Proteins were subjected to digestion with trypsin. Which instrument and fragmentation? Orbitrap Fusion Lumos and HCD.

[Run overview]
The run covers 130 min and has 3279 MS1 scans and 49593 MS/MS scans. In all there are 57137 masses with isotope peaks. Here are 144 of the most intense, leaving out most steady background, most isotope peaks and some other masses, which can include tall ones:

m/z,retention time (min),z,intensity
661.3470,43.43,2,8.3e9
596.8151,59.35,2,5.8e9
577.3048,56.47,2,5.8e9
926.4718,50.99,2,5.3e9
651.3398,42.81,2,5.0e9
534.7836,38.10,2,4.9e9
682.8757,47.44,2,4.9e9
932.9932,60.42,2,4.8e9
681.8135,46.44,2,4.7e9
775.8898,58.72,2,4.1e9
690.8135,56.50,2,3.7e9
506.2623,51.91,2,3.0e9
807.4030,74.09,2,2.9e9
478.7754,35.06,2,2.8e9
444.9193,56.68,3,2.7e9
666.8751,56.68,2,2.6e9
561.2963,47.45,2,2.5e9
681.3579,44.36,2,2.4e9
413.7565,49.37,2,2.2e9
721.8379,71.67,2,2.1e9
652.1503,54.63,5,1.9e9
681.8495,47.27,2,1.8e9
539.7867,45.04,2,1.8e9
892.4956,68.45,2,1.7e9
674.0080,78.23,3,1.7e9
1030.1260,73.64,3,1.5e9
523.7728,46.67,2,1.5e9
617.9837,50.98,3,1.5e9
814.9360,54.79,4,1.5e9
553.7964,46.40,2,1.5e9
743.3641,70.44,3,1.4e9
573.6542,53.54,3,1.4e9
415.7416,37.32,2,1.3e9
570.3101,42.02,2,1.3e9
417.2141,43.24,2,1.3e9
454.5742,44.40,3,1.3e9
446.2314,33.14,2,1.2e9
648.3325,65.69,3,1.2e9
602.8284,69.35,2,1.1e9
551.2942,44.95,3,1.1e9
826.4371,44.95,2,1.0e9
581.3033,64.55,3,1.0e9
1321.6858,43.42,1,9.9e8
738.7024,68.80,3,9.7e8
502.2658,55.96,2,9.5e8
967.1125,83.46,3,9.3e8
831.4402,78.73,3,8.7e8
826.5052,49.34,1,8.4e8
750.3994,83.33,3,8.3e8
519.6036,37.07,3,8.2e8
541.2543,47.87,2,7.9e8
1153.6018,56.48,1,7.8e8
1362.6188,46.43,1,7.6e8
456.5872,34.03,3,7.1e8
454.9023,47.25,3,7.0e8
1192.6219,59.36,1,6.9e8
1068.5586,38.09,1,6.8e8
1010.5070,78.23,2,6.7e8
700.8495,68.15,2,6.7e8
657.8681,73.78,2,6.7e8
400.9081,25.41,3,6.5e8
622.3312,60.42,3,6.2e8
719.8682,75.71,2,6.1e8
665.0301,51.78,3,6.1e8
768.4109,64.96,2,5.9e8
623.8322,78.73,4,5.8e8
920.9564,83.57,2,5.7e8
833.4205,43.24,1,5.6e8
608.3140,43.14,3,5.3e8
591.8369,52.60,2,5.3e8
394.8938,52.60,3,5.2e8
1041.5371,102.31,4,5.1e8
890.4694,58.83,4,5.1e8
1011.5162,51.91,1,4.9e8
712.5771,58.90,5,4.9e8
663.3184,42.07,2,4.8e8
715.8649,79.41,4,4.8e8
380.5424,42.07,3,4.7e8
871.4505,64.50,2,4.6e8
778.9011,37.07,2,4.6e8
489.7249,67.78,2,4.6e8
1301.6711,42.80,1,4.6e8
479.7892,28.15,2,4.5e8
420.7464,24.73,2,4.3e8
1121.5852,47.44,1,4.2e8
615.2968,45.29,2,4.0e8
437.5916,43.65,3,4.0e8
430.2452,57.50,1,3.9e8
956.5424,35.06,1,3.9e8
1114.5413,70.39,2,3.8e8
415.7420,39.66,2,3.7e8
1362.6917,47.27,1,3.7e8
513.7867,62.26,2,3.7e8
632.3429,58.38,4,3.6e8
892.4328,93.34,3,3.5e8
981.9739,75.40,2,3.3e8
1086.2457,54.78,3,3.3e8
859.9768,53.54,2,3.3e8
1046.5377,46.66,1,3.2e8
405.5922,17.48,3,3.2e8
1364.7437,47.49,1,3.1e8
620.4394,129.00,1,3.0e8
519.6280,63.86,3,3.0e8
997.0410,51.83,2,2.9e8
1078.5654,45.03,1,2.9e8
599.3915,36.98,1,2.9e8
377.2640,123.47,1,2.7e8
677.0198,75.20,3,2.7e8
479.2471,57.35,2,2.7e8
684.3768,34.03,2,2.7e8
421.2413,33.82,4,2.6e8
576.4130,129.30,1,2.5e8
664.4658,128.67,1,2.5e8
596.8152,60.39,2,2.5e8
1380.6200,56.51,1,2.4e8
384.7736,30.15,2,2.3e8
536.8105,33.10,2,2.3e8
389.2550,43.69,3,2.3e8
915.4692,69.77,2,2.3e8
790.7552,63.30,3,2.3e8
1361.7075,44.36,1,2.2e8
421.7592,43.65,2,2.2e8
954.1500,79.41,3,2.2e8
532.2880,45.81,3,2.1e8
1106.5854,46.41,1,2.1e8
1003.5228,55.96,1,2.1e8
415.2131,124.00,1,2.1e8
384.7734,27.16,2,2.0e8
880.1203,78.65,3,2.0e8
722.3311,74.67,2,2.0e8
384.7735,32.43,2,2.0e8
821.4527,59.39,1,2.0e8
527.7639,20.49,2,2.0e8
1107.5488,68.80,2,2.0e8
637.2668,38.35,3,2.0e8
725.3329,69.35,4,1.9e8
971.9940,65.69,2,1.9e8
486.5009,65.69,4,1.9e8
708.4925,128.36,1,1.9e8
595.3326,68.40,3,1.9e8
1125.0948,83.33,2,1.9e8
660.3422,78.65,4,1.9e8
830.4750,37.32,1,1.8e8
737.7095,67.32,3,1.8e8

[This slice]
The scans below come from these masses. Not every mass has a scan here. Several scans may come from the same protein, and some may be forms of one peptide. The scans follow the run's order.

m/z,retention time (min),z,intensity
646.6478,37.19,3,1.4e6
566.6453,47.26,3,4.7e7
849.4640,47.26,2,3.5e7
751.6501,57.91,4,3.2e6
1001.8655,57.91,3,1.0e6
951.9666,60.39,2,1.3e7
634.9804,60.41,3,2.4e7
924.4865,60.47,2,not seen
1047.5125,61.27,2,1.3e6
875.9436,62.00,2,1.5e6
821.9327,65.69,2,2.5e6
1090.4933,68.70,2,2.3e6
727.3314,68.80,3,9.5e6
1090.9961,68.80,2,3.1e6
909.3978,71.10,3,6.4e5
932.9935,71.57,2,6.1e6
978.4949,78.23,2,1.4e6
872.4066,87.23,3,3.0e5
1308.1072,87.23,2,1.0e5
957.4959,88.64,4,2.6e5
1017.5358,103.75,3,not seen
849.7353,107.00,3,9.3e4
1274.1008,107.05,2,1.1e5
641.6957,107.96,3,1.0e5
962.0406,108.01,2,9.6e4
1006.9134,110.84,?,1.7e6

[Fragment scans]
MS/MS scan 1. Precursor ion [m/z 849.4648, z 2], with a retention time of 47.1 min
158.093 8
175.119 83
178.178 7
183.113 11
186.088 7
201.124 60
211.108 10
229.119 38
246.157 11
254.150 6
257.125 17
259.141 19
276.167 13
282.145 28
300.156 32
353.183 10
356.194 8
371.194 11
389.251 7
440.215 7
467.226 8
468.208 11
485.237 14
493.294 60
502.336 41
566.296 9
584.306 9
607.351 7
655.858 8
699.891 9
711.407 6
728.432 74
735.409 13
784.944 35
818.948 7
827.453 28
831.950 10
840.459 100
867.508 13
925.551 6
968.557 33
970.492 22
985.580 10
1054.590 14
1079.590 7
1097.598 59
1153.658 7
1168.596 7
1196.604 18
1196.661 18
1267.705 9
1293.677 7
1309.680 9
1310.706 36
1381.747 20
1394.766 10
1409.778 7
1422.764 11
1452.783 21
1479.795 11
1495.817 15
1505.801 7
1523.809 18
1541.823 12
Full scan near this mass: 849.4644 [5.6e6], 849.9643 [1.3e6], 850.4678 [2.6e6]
Labelled peaks:
y1	175.12
y2	276.17
y3	389.25
y4	502.34
y6	728.43
y8	985.58
y8++	493.29
y10++	607.35
y12++	699.89
y13++	735.41
y14++	784.94
b2	229.12
b3	300.16
b4	371.19
b5	485.24
b6	584.31
b9	970.49
b11	1196.60
b12	1309.68
b13	1422.76
b14	1523.81
y1-NH3	158.09
y2-NH3	259.14
y6-NH3	711.41
y7-NH3	867.51
y8-NH3	968.56
y9-NH3	1097.60
y10-NH3	1196.66
y11-NH3	1310.71
y11-NH3++	655.86
y12-NH3	1381.75
y13-NH3	1452.78
b2-H2O	211.11
b3-H2O	282.15
b4-H2O	353.18
b5-H2O	467.23
b5-NH3	468.21
b6-H2O	566.30
b14-H2O	1505.80
a2	201.12
a11	1168.60
a13	1394.77
a14	1495.82
p-H2O++	840.46
internal-AN	186.09
internal-AAN	257.13
internal-VAAN	356.19
Proposed peptides:
1. EVAANVETRPELITR - 0.99

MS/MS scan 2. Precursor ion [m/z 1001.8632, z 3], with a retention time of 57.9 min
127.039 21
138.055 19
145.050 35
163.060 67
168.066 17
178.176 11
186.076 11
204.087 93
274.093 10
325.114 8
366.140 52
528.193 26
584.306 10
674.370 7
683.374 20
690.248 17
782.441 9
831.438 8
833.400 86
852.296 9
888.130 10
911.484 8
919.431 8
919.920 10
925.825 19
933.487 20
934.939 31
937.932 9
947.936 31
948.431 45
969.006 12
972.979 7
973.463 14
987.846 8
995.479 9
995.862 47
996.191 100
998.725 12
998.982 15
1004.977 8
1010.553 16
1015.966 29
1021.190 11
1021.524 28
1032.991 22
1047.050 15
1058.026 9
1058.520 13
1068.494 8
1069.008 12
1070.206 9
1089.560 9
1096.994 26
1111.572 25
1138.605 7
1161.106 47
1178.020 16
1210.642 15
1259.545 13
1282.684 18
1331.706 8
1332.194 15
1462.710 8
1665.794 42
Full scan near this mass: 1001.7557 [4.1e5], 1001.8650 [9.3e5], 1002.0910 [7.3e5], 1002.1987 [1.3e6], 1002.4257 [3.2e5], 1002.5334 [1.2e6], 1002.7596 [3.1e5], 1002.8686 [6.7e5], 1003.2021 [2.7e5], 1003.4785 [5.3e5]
Labelled peaks:
y6	674.37
y18++	933.49
y19++	969.01
y21++	1047.05
y22++	1111.57
y23++	1161.11
y24++	1210.64
y26+++	888.13
y27+++	925.83
b5	584.31
b6	683.37
b7	782.44
b8	911.48
b9	1010.55
b11	1138.61
p-H2O+++	995.86
p-NH3+++	996.19
Proposed peptides:
1. EVINQVVEVGAPVTHKGDESGLAPTTEVK - 0.90

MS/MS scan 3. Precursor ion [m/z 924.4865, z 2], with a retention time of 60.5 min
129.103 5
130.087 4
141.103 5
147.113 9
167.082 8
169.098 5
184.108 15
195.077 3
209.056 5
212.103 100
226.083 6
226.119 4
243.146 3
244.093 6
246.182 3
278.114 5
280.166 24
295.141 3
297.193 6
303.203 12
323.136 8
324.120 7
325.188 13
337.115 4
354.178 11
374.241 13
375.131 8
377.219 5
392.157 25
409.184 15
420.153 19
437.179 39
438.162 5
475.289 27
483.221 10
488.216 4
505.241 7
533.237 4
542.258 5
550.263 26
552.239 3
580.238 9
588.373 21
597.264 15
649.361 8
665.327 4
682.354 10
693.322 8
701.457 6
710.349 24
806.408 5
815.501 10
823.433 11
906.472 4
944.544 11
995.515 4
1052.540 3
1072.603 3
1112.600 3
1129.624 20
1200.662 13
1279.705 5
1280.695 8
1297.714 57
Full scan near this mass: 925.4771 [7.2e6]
Labelled peaks:
y1	147.11
y2	246.18
y3	303.20
y4	374.24
y5	475.29
y6	588.37
y7	701.46
y8	815.50
y9	944.54
y10	1072.60
y11	1129.62
y12	1200.66
y13	1297.71
y13++	649.36
b2	244.09
b4	438.16
y1-H2O	129.10
y1-NH3	130.09
y11-NH3	1112.60
y13-H2O	1279.71
y13-NH3	1280.70
b2-H2O	226.08
b3-H2O	323.14
b3-NH3	324.12
b4-H2O	420.15
b5-H2O	533.24
internal-PAG	226.12
internal-PAGQ	354.18
internal-PAGQE	483.22
internal-PAGQEN	597.26
Proposed peptides:
1. ENPN[Ammonia-loss]LPAGQENIITAGVK - 0.70
2. other - 0.30

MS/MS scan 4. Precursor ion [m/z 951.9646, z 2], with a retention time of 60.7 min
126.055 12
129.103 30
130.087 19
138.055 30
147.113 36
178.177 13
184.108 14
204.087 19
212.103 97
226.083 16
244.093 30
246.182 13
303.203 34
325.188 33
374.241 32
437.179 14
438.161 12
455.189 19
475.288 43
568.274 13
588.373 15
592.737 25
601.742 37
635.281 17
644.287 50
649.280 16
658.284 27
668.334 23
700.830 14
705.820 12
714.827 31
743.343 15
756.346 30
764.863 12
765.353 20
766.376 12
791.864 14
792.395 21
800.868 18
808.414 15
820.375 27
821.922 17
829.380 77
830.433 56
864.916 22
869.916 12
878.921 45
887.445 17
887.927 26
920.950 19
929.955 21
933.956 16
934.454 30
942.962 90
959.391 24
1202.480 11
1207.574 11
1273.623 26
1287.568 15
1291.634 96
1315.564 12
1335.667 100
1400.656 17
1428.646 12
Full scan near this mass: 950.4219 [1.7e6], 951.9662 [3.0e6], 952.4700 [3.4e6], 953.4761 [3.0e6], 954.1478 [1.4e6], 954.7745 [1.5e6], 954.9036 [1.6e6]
Labelled peaks:
y1	147.11
y2	246.18
y3	303.20
y4	374.24
y5	475.29
y6	588.37
y13	1335.67
y13++	668.33
y17++	887.45
b2	244.09
b4	455.19
b5	568.27
b11	1202.48
b12	1315.56
b13	1428.65
y1-H2O	129.10
y1-NH3	130.09
b2-H2O	226.08
b4-H2O	437.18
b4-NH3	438.16
a12	1287.57
a13	1400.66
p-H2O++	942.96
internal-PNL	325.19
Proposed peptides:
1. ENPNLPAGQENIITAGVK with a calcium ion in place of two protons (+37.947 Da) (unlocalised) - 0.90

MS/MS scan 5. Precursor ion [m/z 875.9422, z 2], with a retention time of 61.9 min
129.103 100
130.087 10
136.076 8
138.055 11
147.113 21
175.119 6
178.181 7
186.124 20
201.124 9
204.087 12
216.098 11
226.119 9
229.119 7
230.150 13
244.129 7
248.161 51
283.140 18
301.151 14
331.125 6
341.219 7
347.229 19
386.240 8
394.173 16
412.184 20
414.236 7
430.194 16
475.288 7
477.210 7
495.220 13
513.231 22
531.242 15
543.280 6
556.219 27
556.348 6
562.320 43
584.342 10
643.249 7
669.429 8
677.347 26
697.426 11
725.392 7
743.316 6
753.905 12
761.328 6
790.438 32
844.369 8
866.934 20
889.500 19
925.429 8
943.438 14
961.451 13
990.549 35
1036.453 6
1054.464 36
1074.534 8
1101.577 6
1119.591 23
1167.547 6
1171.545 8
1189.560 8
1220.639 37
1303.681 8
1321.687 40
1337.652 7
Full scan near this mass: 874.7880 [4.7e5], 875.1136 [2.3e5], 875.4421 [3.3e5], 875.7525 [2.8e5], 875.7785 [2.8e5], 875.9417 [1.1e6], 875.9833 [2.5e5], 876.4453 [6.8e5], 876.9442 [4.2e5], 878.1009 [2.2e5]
Labelled peaks:
y5	556.22
y6	643.25
y10	1054.46
y11	1167.55
y13	1337.65
b2	244.13
b3	301.15
b4	414.24
b6	584.34
b7	697.43
y10-H2O	1036.45
b2-H2O	226.12
b3-H2O	283.14
a4	386.24
a6	556.35
a7	669.43
p-H2O++	866.93
Proposed peptides:
1. DKGIGLIPTVNSPGHMD - 0.90

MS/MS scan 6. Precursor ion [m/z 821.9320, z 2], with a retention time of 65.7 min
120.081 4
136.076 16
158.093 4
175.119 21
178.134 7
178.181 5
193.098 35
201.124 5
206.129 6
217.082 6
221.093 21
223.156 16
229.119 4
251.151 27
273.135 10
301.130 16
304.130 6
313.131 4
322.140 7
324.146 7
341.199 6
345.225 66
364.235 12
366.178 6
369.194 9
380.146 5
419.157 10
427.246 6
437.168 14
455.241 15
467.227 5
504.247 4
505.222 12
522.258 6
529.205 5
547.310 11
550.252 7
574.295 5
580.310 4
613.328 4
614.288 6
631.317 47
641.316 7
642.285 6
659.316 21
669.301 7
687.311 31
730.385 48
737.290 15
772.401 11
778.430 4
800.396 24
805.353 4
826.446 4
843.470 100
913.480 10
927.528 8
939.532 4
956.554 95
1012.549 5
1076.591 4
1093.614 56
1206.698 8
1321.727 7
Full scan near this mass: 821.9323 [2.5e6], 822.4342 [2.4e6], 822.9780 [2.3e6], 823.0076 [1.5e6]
Labelled peaks:
y1	175.12
y3	345.23
y5	574.30
y6	631.32
y7	730.39
y8	843.47
y9	956.55
y10	1093.61
y10++	547.31
y11	1206.70
y12	1321.73
b2	221.09
b3	322.14
b4	437.17
b5	550.25
b6	687.31
b7	800.40
b8	913.48
b9	1012.55
y1-NH3	158.09
y6-NH3	614.29
y8-NH3	826.45
y9-NH3	939.53
y10-NH3	1076.59
b3-H2O	304.13
b4-H2O	419.16
b6-H2O	669.30
b12-NH3++	641.32
a2	193.10
a5	522.26
a6	659.32
a7	772.40
internal-DL-CO	201.12
internal-TD	217.08
internal-LH-CO	223.16
internal-DL	229.12
internal-LH	251.15
internal-LHL	364.24
internal-DLH	366.18
internal-YTD	380.15
internal-TDLH	467.23
immonium Y	136.08
Proposed peptides:
1. GYTDLHLLVGNDGLR - 0.99

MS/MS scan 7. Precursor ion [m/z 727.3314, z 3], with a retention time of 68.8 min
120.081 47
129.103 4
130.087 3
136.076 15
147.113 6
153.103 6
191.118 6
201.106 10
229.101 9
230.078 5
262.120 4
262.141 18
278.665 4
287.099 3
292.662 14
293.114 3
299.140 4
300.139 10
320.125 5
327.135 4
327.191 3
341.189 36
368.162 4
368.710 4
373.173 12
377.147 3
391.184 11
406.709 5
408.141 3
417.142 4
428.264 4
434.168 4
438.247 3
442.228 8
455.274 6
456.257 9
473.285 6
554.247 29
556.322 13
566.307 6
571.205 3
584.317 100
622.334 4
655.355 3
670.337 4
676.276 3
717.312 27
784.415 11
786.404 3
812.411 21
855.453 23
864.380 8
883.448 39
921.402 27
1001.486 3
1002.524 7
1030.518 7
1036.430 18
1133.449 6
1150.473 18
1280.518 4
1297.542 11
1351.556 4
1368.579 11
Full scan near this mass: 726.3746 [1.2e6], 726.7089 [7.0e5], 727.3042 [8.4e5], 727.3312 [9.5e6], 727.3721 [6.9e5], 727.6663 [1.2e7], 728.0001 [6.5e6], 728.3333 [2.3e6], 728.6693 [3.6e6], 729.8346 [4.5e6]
Labelled peaks:
y1	147.11
y2	262.14
y3	391.18
y4	554.25
y5	717.31
y6	864.38
y7	921.40
y8	1036.43
y9	1150.47
y10	1297.54
y11	1368.58
b4	456.26
b5	584.32
b5++	292.66
b6++	341.19
b7	812.41
b7++	406.71
b8	883.45
b8++	442.23
b9	1030.52
y1-H2O	129.10
y1-NH3	130.09
y3-H2O	373.17
y9-NH3	1133.45
y10-NH3	1280.52
y11-NH3	1351.56
y11-NH3++	676.28
b4-H2O	438.25
b5-H2O	566.31
a4	428.26
a5	556.32
a7	784.42
a8	855.45
a9	1002.52
internal-PM-CO	201.11
internal-PM	229.10
internal-ND	230.08
internal-FN	262.12
internal-NDG	287.10
internal-YE	293.11
internal-YY-CO	299.14
internal-PMA	300.14
internal-DGF	320.13
internal-YY	327.14
internal-GFY	368.16
internal-FND	377.15
internal-YED	408.14
internal-FNDG	434.17
internal-RGLQ	455.27
internal-YYED	571.21
immonium F	120.08
immonium Y	136.08
Proposed peptides:
1. ERGLQPMAFNDGFYYEDK - 0.99

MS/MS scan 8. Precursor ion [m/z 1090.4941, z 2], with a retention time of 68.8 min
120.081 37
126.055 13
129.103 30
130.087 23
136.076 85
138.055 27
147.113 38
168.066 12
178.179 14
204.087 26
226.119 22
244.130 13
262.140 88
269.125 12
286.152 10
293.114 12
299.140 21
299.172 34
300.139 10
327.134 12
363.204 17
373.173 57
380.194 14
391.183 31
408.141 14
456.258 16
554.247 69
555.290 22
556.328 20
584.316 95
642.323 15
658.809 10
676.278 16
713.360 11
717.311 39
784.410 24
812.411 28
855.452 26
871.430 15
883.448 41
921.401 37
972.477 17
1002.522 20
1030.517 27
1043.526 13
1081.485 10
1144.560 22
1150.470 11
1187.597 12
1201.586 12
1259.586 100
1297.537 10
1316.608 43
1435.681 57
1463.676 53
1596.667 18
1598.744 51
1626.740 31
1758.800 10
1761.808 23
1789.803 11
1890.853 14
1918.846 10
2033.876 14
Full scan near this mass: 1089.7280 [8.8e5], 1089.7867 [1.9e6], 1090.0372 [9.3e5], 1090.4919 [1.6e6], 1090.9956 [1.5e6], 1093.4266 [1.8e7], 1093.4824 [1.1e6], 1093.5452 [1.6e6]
Same neutral mass as scan 7, at another charge and at about the same time. The peaks in common include scan 7's y1, y2, y3, y4, y5, y7, y9 and y10.
Labelled peaks:
y1	147.11
y2	262.14
y3	391.18
y4	554.25
y5	717.31
y7	921.40
y9	1150.47
y10	1297.54
y13	1596.67
b2	286.15
b4	456.26
b5	584.32
b7	812.41
b8	883.45
b9	1030.52
b10	1144.56
b11	1259.59
b12	1316.61
b12++	658.81
b13	1463.68
b14	1626.74
b15	1789.80
b16	1918.85
b17	2033.88
y1-H2O	129.10
y1-NH3	130.09
y2-H2O	244.13
y3-H2O	373.17
y11-NH3++	676.28
b2-NH3	269.13
a7	784.41
a8	855.45
a9	1002.52
a13	1435.68
a14	1598.74
a15	1761.81
a16	1890.85
p-H2O++	1081.49
internal-QP	226.12
internal-YE	293.11
internal-YY-CO	299.14
internal-GLQ	299.17
internal-PMA	300.14
internal-YY	327.13
internal-YED	408.14
immonium F	120.08
immonium Y	136.08
Proposed peptides:
1. ERGLQPMAFNDGFYYEDK - 0.98

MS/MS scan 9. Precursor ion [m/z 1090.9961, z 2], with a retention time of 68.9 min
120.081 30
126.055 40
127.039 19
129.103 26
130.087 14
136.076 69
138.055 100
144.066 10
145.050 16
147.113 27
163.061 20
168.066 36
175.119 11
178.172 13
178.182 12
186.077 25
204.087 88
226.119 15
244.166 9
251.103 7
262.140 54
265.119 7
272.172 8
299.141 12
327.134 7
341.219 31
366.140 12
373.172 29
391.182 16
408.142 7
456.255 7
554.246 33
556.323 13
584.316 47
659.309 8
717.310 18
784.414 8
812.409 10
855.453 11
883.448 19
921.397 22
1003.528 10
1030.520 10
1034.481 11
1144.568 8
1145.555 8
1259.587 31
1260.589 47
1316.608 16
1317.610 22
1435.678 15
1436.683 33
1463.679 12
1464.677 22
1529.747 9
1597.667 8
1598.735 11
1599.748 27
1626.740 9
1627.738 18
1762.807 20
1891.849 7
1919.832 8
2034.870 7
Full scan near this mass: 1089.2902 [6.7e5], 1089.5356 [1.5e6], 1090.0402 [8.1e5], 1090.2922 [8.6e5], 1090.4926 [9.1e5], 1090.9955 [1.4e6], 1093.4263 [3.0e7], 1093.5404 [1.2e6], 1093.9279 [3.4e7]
Labelled peaks:
y1	147.11
y2	262.14
y3	391.18
y4	554.25
y5	717.31
y7	921.40
b4	456.26
b5	584.32
b7	812.41
b8	883.45
b9	1030.52
b10	1144.57
b11	1259.59
b12	1316.61
b13	1463.68
b14	1626.74
y1-H2O	129.10
y1-NH3	130.09
y3-H2O	373.17
a5	556.32
a7	784.41
a8	855.45
a13	1435.68
a14	1598.74
internal-YED	408.14
immonium F	120.08
immonium Y	136.08
b11 iso1	1260.59
b12 iso1	1317.61
a13 iso1	1436.68
b13 iso1	1464.68
a14 iso1	1599.75
b14 iso1	1627.74
Proposed peptides:
1. ERGLQPMAFNDGFYYEDK as its M+1 isotope - 0.75
2. ERGLQPMAFN[Deamidated]DGFYYEDK - 0.10
The extra dalton could be deamidation or an isotope peak.

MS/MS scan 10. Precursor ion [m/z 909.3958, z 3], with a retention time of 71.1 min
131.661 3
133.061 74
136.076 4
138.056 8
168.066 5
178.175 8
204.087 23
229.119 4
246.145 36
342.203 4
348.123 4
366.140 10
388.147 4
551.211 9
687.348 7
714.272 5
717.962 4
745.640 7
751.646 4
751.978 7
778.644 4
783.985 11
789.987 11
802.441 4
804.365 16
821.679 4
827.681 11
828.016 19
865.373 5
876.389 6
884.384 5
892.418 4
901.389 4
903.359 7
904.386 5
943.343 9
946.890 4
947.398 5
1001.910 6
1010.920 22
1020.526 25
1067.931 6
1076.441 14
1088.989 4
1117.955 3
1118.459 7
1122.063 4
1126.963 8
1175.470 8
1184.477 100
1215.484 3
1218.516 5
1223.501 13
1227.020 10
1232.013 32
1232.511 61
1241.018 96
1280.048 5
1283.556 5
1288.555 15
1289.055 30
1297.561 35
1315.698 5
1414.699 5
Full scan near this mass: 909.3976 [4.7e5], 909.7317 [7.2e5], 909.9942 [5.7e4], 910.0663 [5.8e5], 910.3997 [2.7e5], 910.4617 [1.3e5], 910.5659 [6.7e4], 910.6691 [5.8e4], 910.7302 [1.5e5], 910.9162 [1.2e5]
Labelled peaks:
y1	133.06
y2	246.15
y16++	892.42
b4	388.15
b5	551.21
b6	714.27
b8	943.34
b17++	946.89
b18++	1010.92
b19++	1076.44
b20++	1126.96
b21++	1184.48
b22++	1241.02
b23++	1297.56
y2-NH3	229.12
y3-NH3	342.20
y21-H2O++	1218.52
b18-H2O++	1001.91
b19-NH3++	1067.93
b20-H2O++	1117.96
b20-NH3++	1118.46
b21-H2O++	1175.47
b22-H2O++	1232.01
b22-NH3++	1232.51
b23-H2O++	1288.56
b23-NH3++	1289.06
internal-MTD	348.12
immonium Y	136.08
b17++ iso1	947.40
Proposed peptides:
1. GTNDYYNDPNGNHLTESQMTDLIN - 0.99

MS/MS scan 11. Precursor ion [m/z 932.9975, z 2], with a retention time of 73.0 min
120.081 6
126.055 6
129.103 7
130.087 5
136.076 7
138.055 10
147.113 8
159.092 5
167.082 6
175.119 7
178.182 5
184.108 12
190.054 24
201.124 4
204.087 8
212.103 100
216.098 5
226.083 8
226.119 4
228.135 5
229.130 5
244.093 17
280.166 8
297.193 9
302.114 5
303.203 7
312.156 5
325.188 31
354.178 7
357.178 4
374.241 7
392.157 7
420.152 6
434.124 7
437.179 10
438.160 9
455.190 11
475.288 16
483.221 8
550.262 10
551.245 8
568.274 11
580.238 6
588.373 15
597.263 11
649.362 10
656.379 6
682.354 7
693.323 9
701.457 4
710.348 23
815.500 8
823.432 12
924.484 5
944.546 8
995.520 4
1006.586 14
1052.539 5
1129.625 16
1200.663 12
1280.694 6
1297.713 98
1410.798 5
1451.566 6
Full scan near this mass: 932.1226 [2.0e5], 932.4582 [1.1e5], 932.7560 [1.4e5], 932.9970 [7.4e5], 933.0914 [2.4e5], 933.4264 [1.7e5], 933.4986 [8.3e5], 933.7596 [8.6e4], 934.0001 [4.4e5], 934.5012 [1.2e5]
Relative to scan 4, this peptide measures about 37.93 Da lighter. Recurring here: that scan's b2, b4, b5, y1, y3, y4, y5 and y6. Moved by the same mass, divided by the ion's charge: that scan's y13 to 1297.71, y13++ to 649.36.
Labelled peaks:
y1	147.11
y3	303.20
y4	374.24
y5	475.29
y6	588.37
y7	701.46
y8	815.50
y9	944.55
y11	1129.63
y12	1200.66
y13	1297.71
y13++	649.36
y14	1410.80
b2	244.09
b4	455.19
b5	568.27
y1-H2O	129.10
y1-NH3	130.09
y13-NH3	1280.69
b2-H2O	226.08
b4-H2O	437.18
b4-NH3	438.16
b5-H2O	550.26
b5-NH3	551.25
a2	216.10
p-NH3++	924.48
internal-NP-CO	184.11
internal-NP	212.10
internal-PAG	226.12
internal-NL	228.14
internal-PNL	325.19
internal-PAGQ	354.18
internal-ENI	357.18
internal-PAGQE	483.22
internal-PAGQEN	597.26
Proposed peptides:
1. ENPNLPAGQENIITAGVK - 0.99

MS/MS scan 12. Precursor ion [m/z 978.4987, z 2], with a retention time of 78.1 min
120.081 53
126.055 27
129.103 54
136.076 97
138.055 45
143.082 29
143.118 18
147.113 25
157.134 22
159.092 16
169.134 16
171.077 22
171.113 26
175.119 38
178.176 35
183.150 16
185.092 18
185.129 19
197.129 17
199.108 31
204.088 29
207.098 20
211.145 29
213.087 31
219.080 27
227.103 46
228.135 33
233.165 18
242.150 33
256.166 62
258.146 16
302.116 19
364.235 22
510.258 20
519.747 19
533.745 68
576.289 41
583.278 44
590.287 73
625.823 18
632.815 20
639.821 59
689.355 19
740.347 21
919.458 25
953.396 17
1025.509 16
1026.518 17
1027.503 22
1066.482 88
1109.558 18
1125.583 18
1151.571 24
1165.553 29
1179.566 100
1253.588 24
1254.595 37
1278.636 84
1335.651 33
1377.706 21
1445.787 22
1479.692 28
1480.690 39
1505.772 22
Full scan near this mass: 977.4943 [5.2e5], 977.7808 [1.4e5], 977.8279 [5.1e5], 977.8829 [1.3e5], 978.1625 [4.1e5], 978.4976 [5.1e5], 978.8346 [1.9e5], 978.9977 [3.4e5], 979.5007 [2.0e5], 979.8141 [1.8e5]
Labelled peaks:
y2	207.10
b2	211.15
b11	1066.48
b11++	533.75
b12	1179.57
b12++	590.29
b13	1278.64
b13++	639.82
b14	1377.71
b14++	689.36
b16	1505.77
a2	183.15
a12	1151.57
internal-VAG	228.14
internal-AGL	242.15
Proposed peptides:
1. LPETGTHDSAGLVVAGLMST - 0.80
2. other - 0.20

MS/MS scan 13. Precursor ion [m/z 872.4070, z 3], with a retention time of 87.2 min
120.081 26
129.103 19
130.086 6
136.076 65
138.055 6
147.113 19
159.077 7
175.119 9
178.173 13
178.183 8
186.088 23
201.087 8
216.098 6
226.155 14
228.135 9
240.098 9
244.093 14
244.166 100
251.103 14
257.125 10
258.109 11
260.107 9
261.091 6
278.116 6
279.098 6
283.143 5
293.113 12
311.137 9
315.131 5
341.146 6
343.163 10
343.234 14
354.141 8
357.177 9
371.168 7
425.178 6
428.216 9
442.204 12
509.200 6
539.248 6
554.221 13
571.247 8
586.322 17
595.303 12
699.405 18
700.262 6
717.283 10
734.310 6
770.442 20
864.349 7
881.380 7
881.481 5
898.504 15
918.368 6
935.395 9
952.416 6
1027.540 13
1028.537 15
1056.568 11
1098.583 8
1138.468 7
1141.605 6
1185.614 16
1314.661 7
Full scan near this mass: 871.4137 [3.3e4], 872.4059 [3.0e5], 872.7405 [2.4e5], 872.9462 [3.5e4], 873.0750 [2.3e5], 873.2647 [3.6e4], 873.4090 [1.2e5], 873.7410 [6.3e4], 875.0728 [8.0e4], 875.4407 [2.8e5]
Labelled peaks:
y1	147.11
y2	244.17
y3	343.23
y5	586.32
y6	699.41
y7	770.44
y8	898.50
y9	1027.54
y10	1098.58
y11	1185.61
y12	1314.66
b2	186.09
b3	257.13
b4	371.17
b5	442.20
b6	571.25
b7	734.31
b8	881.38
b9	952.42
y1-H2O	129.10
y1-NH3	130.09
y2-H2O	226.16
y8-NH3	881.48
b3-NH3	240.10
b4-NH3	354.14
b5-NH3	425.18
b6-NH3	554.22
b7-NH3	717.28
b8-NH3	864.35
b9-NH3	935.40
internal-SA	159.08
internal-AE	201.09
internal-NE-CO	216.10
internal-LN	228.14
internal-NE	244.09
internal-DY-CO	251.10
internal-EQ	258.11
internal-DY	279.10
internal-YF-CO	283.14
internal-EY	293.11
internal-YF	311.14
internal-NAE	315.13
internal-NEV	343.16
internal-LNE	357.18
internal-ALNE	428.22
immonium F	120.08
immonium Y	136.08
y9 iso1	1028.54
Proposed peptides:
1. ANANAEYFAADYESAEQALNEVPK - 0.98

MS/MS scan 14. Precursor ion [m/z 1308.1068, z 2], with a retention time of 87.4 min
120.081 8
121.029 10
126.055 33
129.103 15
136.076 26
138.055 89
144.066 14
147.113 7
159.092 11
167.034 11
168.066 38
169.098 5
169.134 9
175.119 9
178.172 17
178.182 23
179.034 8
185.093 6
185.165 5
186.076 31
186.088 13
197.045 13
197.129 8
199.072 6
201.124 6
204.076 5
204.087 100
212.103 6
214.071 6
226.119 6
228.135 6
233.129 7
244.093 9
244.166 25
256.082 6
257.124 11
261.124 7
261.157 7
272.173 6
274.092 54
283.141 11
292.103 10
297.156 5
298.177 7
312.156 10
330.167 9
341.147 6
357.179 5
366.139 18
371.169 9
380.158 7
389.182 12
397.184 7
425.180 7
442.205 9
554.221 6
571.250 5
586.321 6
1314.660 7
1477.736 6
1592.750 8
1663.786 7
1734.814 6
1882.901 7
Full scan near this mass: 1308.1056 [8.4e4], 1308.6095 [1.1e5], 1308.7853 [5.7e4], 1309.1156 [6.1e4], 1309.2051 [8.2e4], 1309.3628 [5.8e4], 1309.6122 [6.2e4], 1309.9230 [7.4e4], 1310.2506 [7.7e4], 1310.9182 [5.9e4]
The same neutral mass as scan 13, at another charge and at about the same time. Recurring here: scan 13's b3, b4, b5, b6, y1, y2, y5 and y12.
Labelled peaks:
y1	147.11
y2	244.17
y5	586.32
y12	1314.66
y13	1477.74
y14	1592.75
y15	1663.79
y16	1734.81
b2	186.09
b3	257.12
b4	371.17
b5	442.21
b6	571.25
y1-H2O	129.10
b5-NH3	425.18
b6-NH3	554.22
immonium F	120.08
immonium Y	136.08
Proposed peptides:
1. ANANAEYFAADYESAEQALNEVPK - 0.99

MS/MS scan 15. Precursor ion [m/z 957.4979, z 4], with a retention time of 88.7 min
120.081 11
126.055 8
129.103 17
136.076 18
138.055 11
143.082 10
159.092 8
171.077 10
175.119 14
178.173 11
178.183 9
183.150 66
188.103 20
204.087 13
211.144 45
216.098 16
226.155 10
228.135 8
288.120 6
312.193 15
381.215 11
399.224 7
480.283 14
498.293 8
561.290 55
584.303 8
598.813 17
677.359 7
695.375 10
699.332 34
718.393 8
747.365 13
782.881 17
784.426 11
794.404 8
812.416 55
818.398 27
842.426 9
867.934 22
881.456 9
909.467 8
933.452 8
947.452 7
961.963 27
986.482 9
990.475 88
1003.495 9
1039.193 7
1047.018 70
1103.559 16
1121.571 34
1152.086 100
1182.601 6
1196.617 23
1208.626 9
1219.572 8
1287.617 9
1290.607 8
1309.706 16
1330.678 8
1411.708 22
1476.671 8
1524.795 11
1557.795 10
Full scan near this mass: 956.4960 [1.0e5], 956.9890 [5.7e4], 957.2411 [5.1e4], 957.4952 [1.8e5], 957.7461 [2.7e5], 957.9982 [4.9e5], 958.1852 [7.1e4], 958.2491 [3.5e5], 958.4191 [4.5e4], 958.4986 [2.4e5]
Labelled peaks:
y1	175.12
y10	1121.57
y10++	561.29
y13++	747.37
y14++	782.88
y15++	818.40
y16++	867.93
y17++	933.45
y18++	961.96
y19++	990.48
y20++	1047.02
y21++	1103.56
y22++	1152.09
y23++	1208.63
y30++	1557.80
b2	216.10
b14	1411.71
b15	1524.80
y9-NH3	1003.50
y11-NH3	1219.57
y12-NH3	1290.61
b7-H2O	695.38
a2	188.10
internal-AA	143.08
internal-PI-CO	183.15
internal-PI	211.14
internal-PK	226.16
internal-IGG	228.14
internal-TEG	288.12
internal-TPI	312.19
internal-PITS	399.22
internal-PITSV	498.29
internal-PKTEGA	584.30
immonium Y	136.08
immonium W	159.09
Proposed peptides:
1. NTPITSVPKTEGADIPIIGGMVAAWADTPSARYSPSR - 0.90

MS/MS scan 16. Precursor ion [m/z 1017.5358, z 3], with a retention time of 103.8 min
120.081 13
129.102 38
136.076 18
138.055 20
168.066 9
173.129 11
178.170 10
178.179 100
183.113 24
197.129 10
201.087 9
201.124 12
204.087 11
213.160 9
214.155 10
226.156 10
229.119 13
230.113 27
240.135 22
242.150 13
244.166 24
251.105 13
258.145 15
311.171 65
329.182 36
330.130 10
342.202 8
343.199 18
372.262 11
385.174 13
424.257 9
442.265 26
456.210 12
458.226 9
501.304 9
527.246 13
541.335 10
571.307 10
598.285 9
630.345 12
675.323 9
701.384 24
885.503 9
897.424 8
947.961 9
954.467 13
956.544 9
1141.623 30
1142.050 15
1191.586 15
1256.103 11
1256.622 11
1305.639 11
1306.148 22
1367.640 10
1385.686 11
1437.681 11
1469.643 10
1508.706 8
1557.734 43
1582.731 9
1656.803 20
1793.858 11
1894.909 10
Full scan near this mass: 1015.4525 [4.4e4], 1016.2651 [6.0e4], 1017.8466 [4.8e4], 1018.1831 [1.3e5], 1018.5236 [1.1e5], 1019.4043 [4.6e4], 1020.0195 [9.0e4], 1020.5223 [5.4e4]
Labelled peaks:
y2	244.17
y3	372.26
y4	501.30
y5	630.35
y6	701.38
y8	885.50
y9	956.54
y11	1141.62
b2	201.12
b3	329.18
b4	442.27
b5	541.34
y1-H2O	129.10
y2-H2O	226.16
y4-H2O++	242.15
b2-H2O	183.11
b3-H2O	311.17
b4-H2O	424.26
a2	173.13
internal-VGT-H2O	240.14
internal-VGT	258.15
internal-AEE	330.13
internal-IVE	342.20
internal-TQI	343.20
internal-AEEK	458.23
Proposed peptides:
1. VTQIVEVGTMVTHVGDENGQAAIAEEKPK - 0.90

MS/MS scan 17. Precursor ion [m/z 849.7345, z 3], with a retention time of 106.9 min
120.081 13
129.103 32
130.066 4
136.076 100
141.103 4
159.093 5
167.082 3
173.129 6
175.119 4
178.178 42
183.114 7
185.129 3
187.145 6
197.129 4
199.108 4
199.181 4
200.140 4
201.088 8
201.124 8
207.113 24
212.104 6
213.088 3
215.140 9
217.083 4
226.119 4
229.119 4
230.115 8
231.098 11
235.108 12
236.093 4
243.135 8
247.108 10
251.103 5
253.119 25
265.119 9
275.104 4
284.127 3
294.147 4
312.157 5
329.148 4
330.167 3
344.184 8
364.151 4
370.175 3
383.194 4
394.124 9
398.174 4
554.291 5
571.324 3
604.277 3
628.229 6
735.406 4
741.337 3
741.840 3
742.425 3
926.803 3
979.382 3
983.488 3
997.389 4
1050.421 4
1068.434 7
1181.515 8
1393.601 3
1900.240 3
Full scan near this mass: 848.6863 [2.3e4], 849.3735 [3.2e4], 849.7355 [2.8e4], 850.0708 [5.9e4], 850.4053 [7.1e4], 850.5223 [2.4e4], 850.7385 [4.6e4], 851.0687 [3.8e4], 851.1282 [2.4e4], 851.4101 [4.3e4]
Labelled peaks:
y2	253.12
b2	235.11
b3	398.17
b5	628.23
b9	997.39
b10	1068.43
b11	1181.52
y3-H2O	364.15
b9-H2O	979.38
b10-H2O	1050.42
b13-NH3	1393.60
a2	207.11
a3	370.18
internal-GTA-H2O	212.10
internal-GTA	230.12
internal-EVT-H2O	312.16
internal-QAE	329.15
internal-EVT	330.17
internal-TEL	344.18
internal-YDD	394.12
immonium Y	136.08
Proposed peptides:
1. AYYDDPNGTALTQAEVTELIEYA - 0.90

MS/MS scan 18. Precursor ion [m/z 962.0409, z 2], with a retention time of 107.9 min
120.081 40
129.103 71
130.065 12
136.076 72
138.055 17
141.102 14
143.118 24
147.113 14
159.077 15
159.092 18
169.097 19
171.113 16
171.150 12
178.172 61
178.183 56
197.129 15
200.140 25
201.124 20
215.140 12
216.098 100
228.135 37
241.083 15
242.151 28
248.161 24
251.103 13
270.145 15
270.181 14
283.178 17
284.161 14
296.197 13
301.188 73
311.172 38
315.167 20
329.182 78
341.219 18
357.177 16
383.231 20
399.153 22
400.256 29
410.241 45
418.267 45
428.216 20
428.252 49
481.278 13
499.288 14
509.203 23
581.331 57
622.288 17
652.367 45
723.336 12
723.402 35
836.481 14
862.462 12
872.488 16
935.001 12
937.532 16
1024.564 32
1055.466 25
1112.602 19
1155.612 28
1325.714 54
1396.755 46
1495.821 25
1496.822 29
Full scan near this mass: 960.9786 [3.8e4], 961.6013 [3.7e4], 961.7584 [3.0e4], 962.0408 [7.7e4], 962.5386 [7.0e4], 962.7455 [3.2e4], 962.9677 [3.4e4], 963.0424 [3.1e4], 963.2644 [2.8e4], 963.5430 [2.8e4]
Labelled peaks:
y1	147.11
y2	248.16
y4	418.27
y5	581.33
y6	652.37
y7	723.40
y8	836.48
y9	937.53
y10	1024.56
y11	1155.61
y13	1325.71
y14	1396.76
y15	1495.82
b2	159.08
b3	216.10
b4	329.18
b5	428.25
y1-H2O	129.10
y4-H2O	400.26
b4-H2O	311.17
b5-H2O	410.24
a4	301.19
internal-GL-CO	143.12
internal-GL	171.11
internal-TL-H2O	197.13
internal-TL	215.14
internal-VAG	228.14
internal-AGL	242.15
internal-GLV	270.18
internal-AGLV	341.22
immonium Y	136.08
y15 iso1	1496.82
Proposed peptides:
1. SAGLVVAGLMSTLAAYGLTK - 0.99

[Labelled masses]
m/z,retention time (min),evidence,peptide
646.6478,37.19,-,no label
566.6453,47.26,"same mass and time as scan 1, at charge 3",EVAANVETRPELITR
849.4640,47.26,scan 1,EVAANVETRPELITR
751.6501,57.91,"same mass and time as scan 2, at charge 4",EVINQVVEVGAPVTHKGDESGLAPTTEVK
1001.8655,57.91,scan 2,EVINQVVEVGAPVTHKGDESGLAPTTEVK
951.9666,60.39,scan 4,"ENPNLPAGQENIITAGVK, carrying a calcium ion in place of two protons (+37.947 Da) at an undetermined site"
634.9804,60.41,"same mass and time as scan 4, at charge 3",ENPNLPAGQENIITAGVK with a calcium ion in place of two protons (+37.947 Da); the site is not settled
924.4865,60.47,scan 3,ENPN[Ammonia-loss]LPAGQENIITAGVK (uncertain)
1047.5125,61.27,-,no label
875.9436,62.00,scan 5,DKGIGLIPTVNSPGHMD
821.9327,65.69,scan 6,GYTDLHLLVGNDGLR
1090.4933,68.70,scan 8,ERGLQPMAFNDGFYYEDK
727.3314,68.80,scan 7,ERGLQPMAFNDGFYYEDK
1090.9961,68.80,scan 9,ERGLQPMAFNDGFYYEDK as its M+1 isotope (uncertain)
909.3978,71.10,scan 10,GTNDYYNDPNGNHLTESQMTDLIN
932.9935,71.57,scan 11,ENPNLPAGQENIITAGVK
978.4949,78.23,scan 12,LPETGTHDSAGLVVAGLMST (uncertain)
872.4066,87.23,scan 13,ANANAEYFAADYESAEQALNEVPK
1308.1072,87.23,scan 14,ANANAEYFAADYESAEQALNEVPK
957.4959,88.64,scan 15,NTPITSVPKTEGADIPIIGGMVAAWADTPSARYSPSR
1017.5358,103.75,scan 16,VTQIVEVGTMVTHVGDENGQAAIAEEKPK
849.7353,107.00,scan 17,AYYDDPNGTALTQAEVTELIEYA
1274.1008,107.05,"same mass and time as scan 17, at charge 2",AYYDDPNGTALTQAEVTELIEYA
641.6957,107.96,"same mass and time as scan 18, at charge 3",SAGLVVAGLMSTLAAYGLTK
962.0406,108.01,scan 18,SAGLVVAGLMSTLAAYGLTK
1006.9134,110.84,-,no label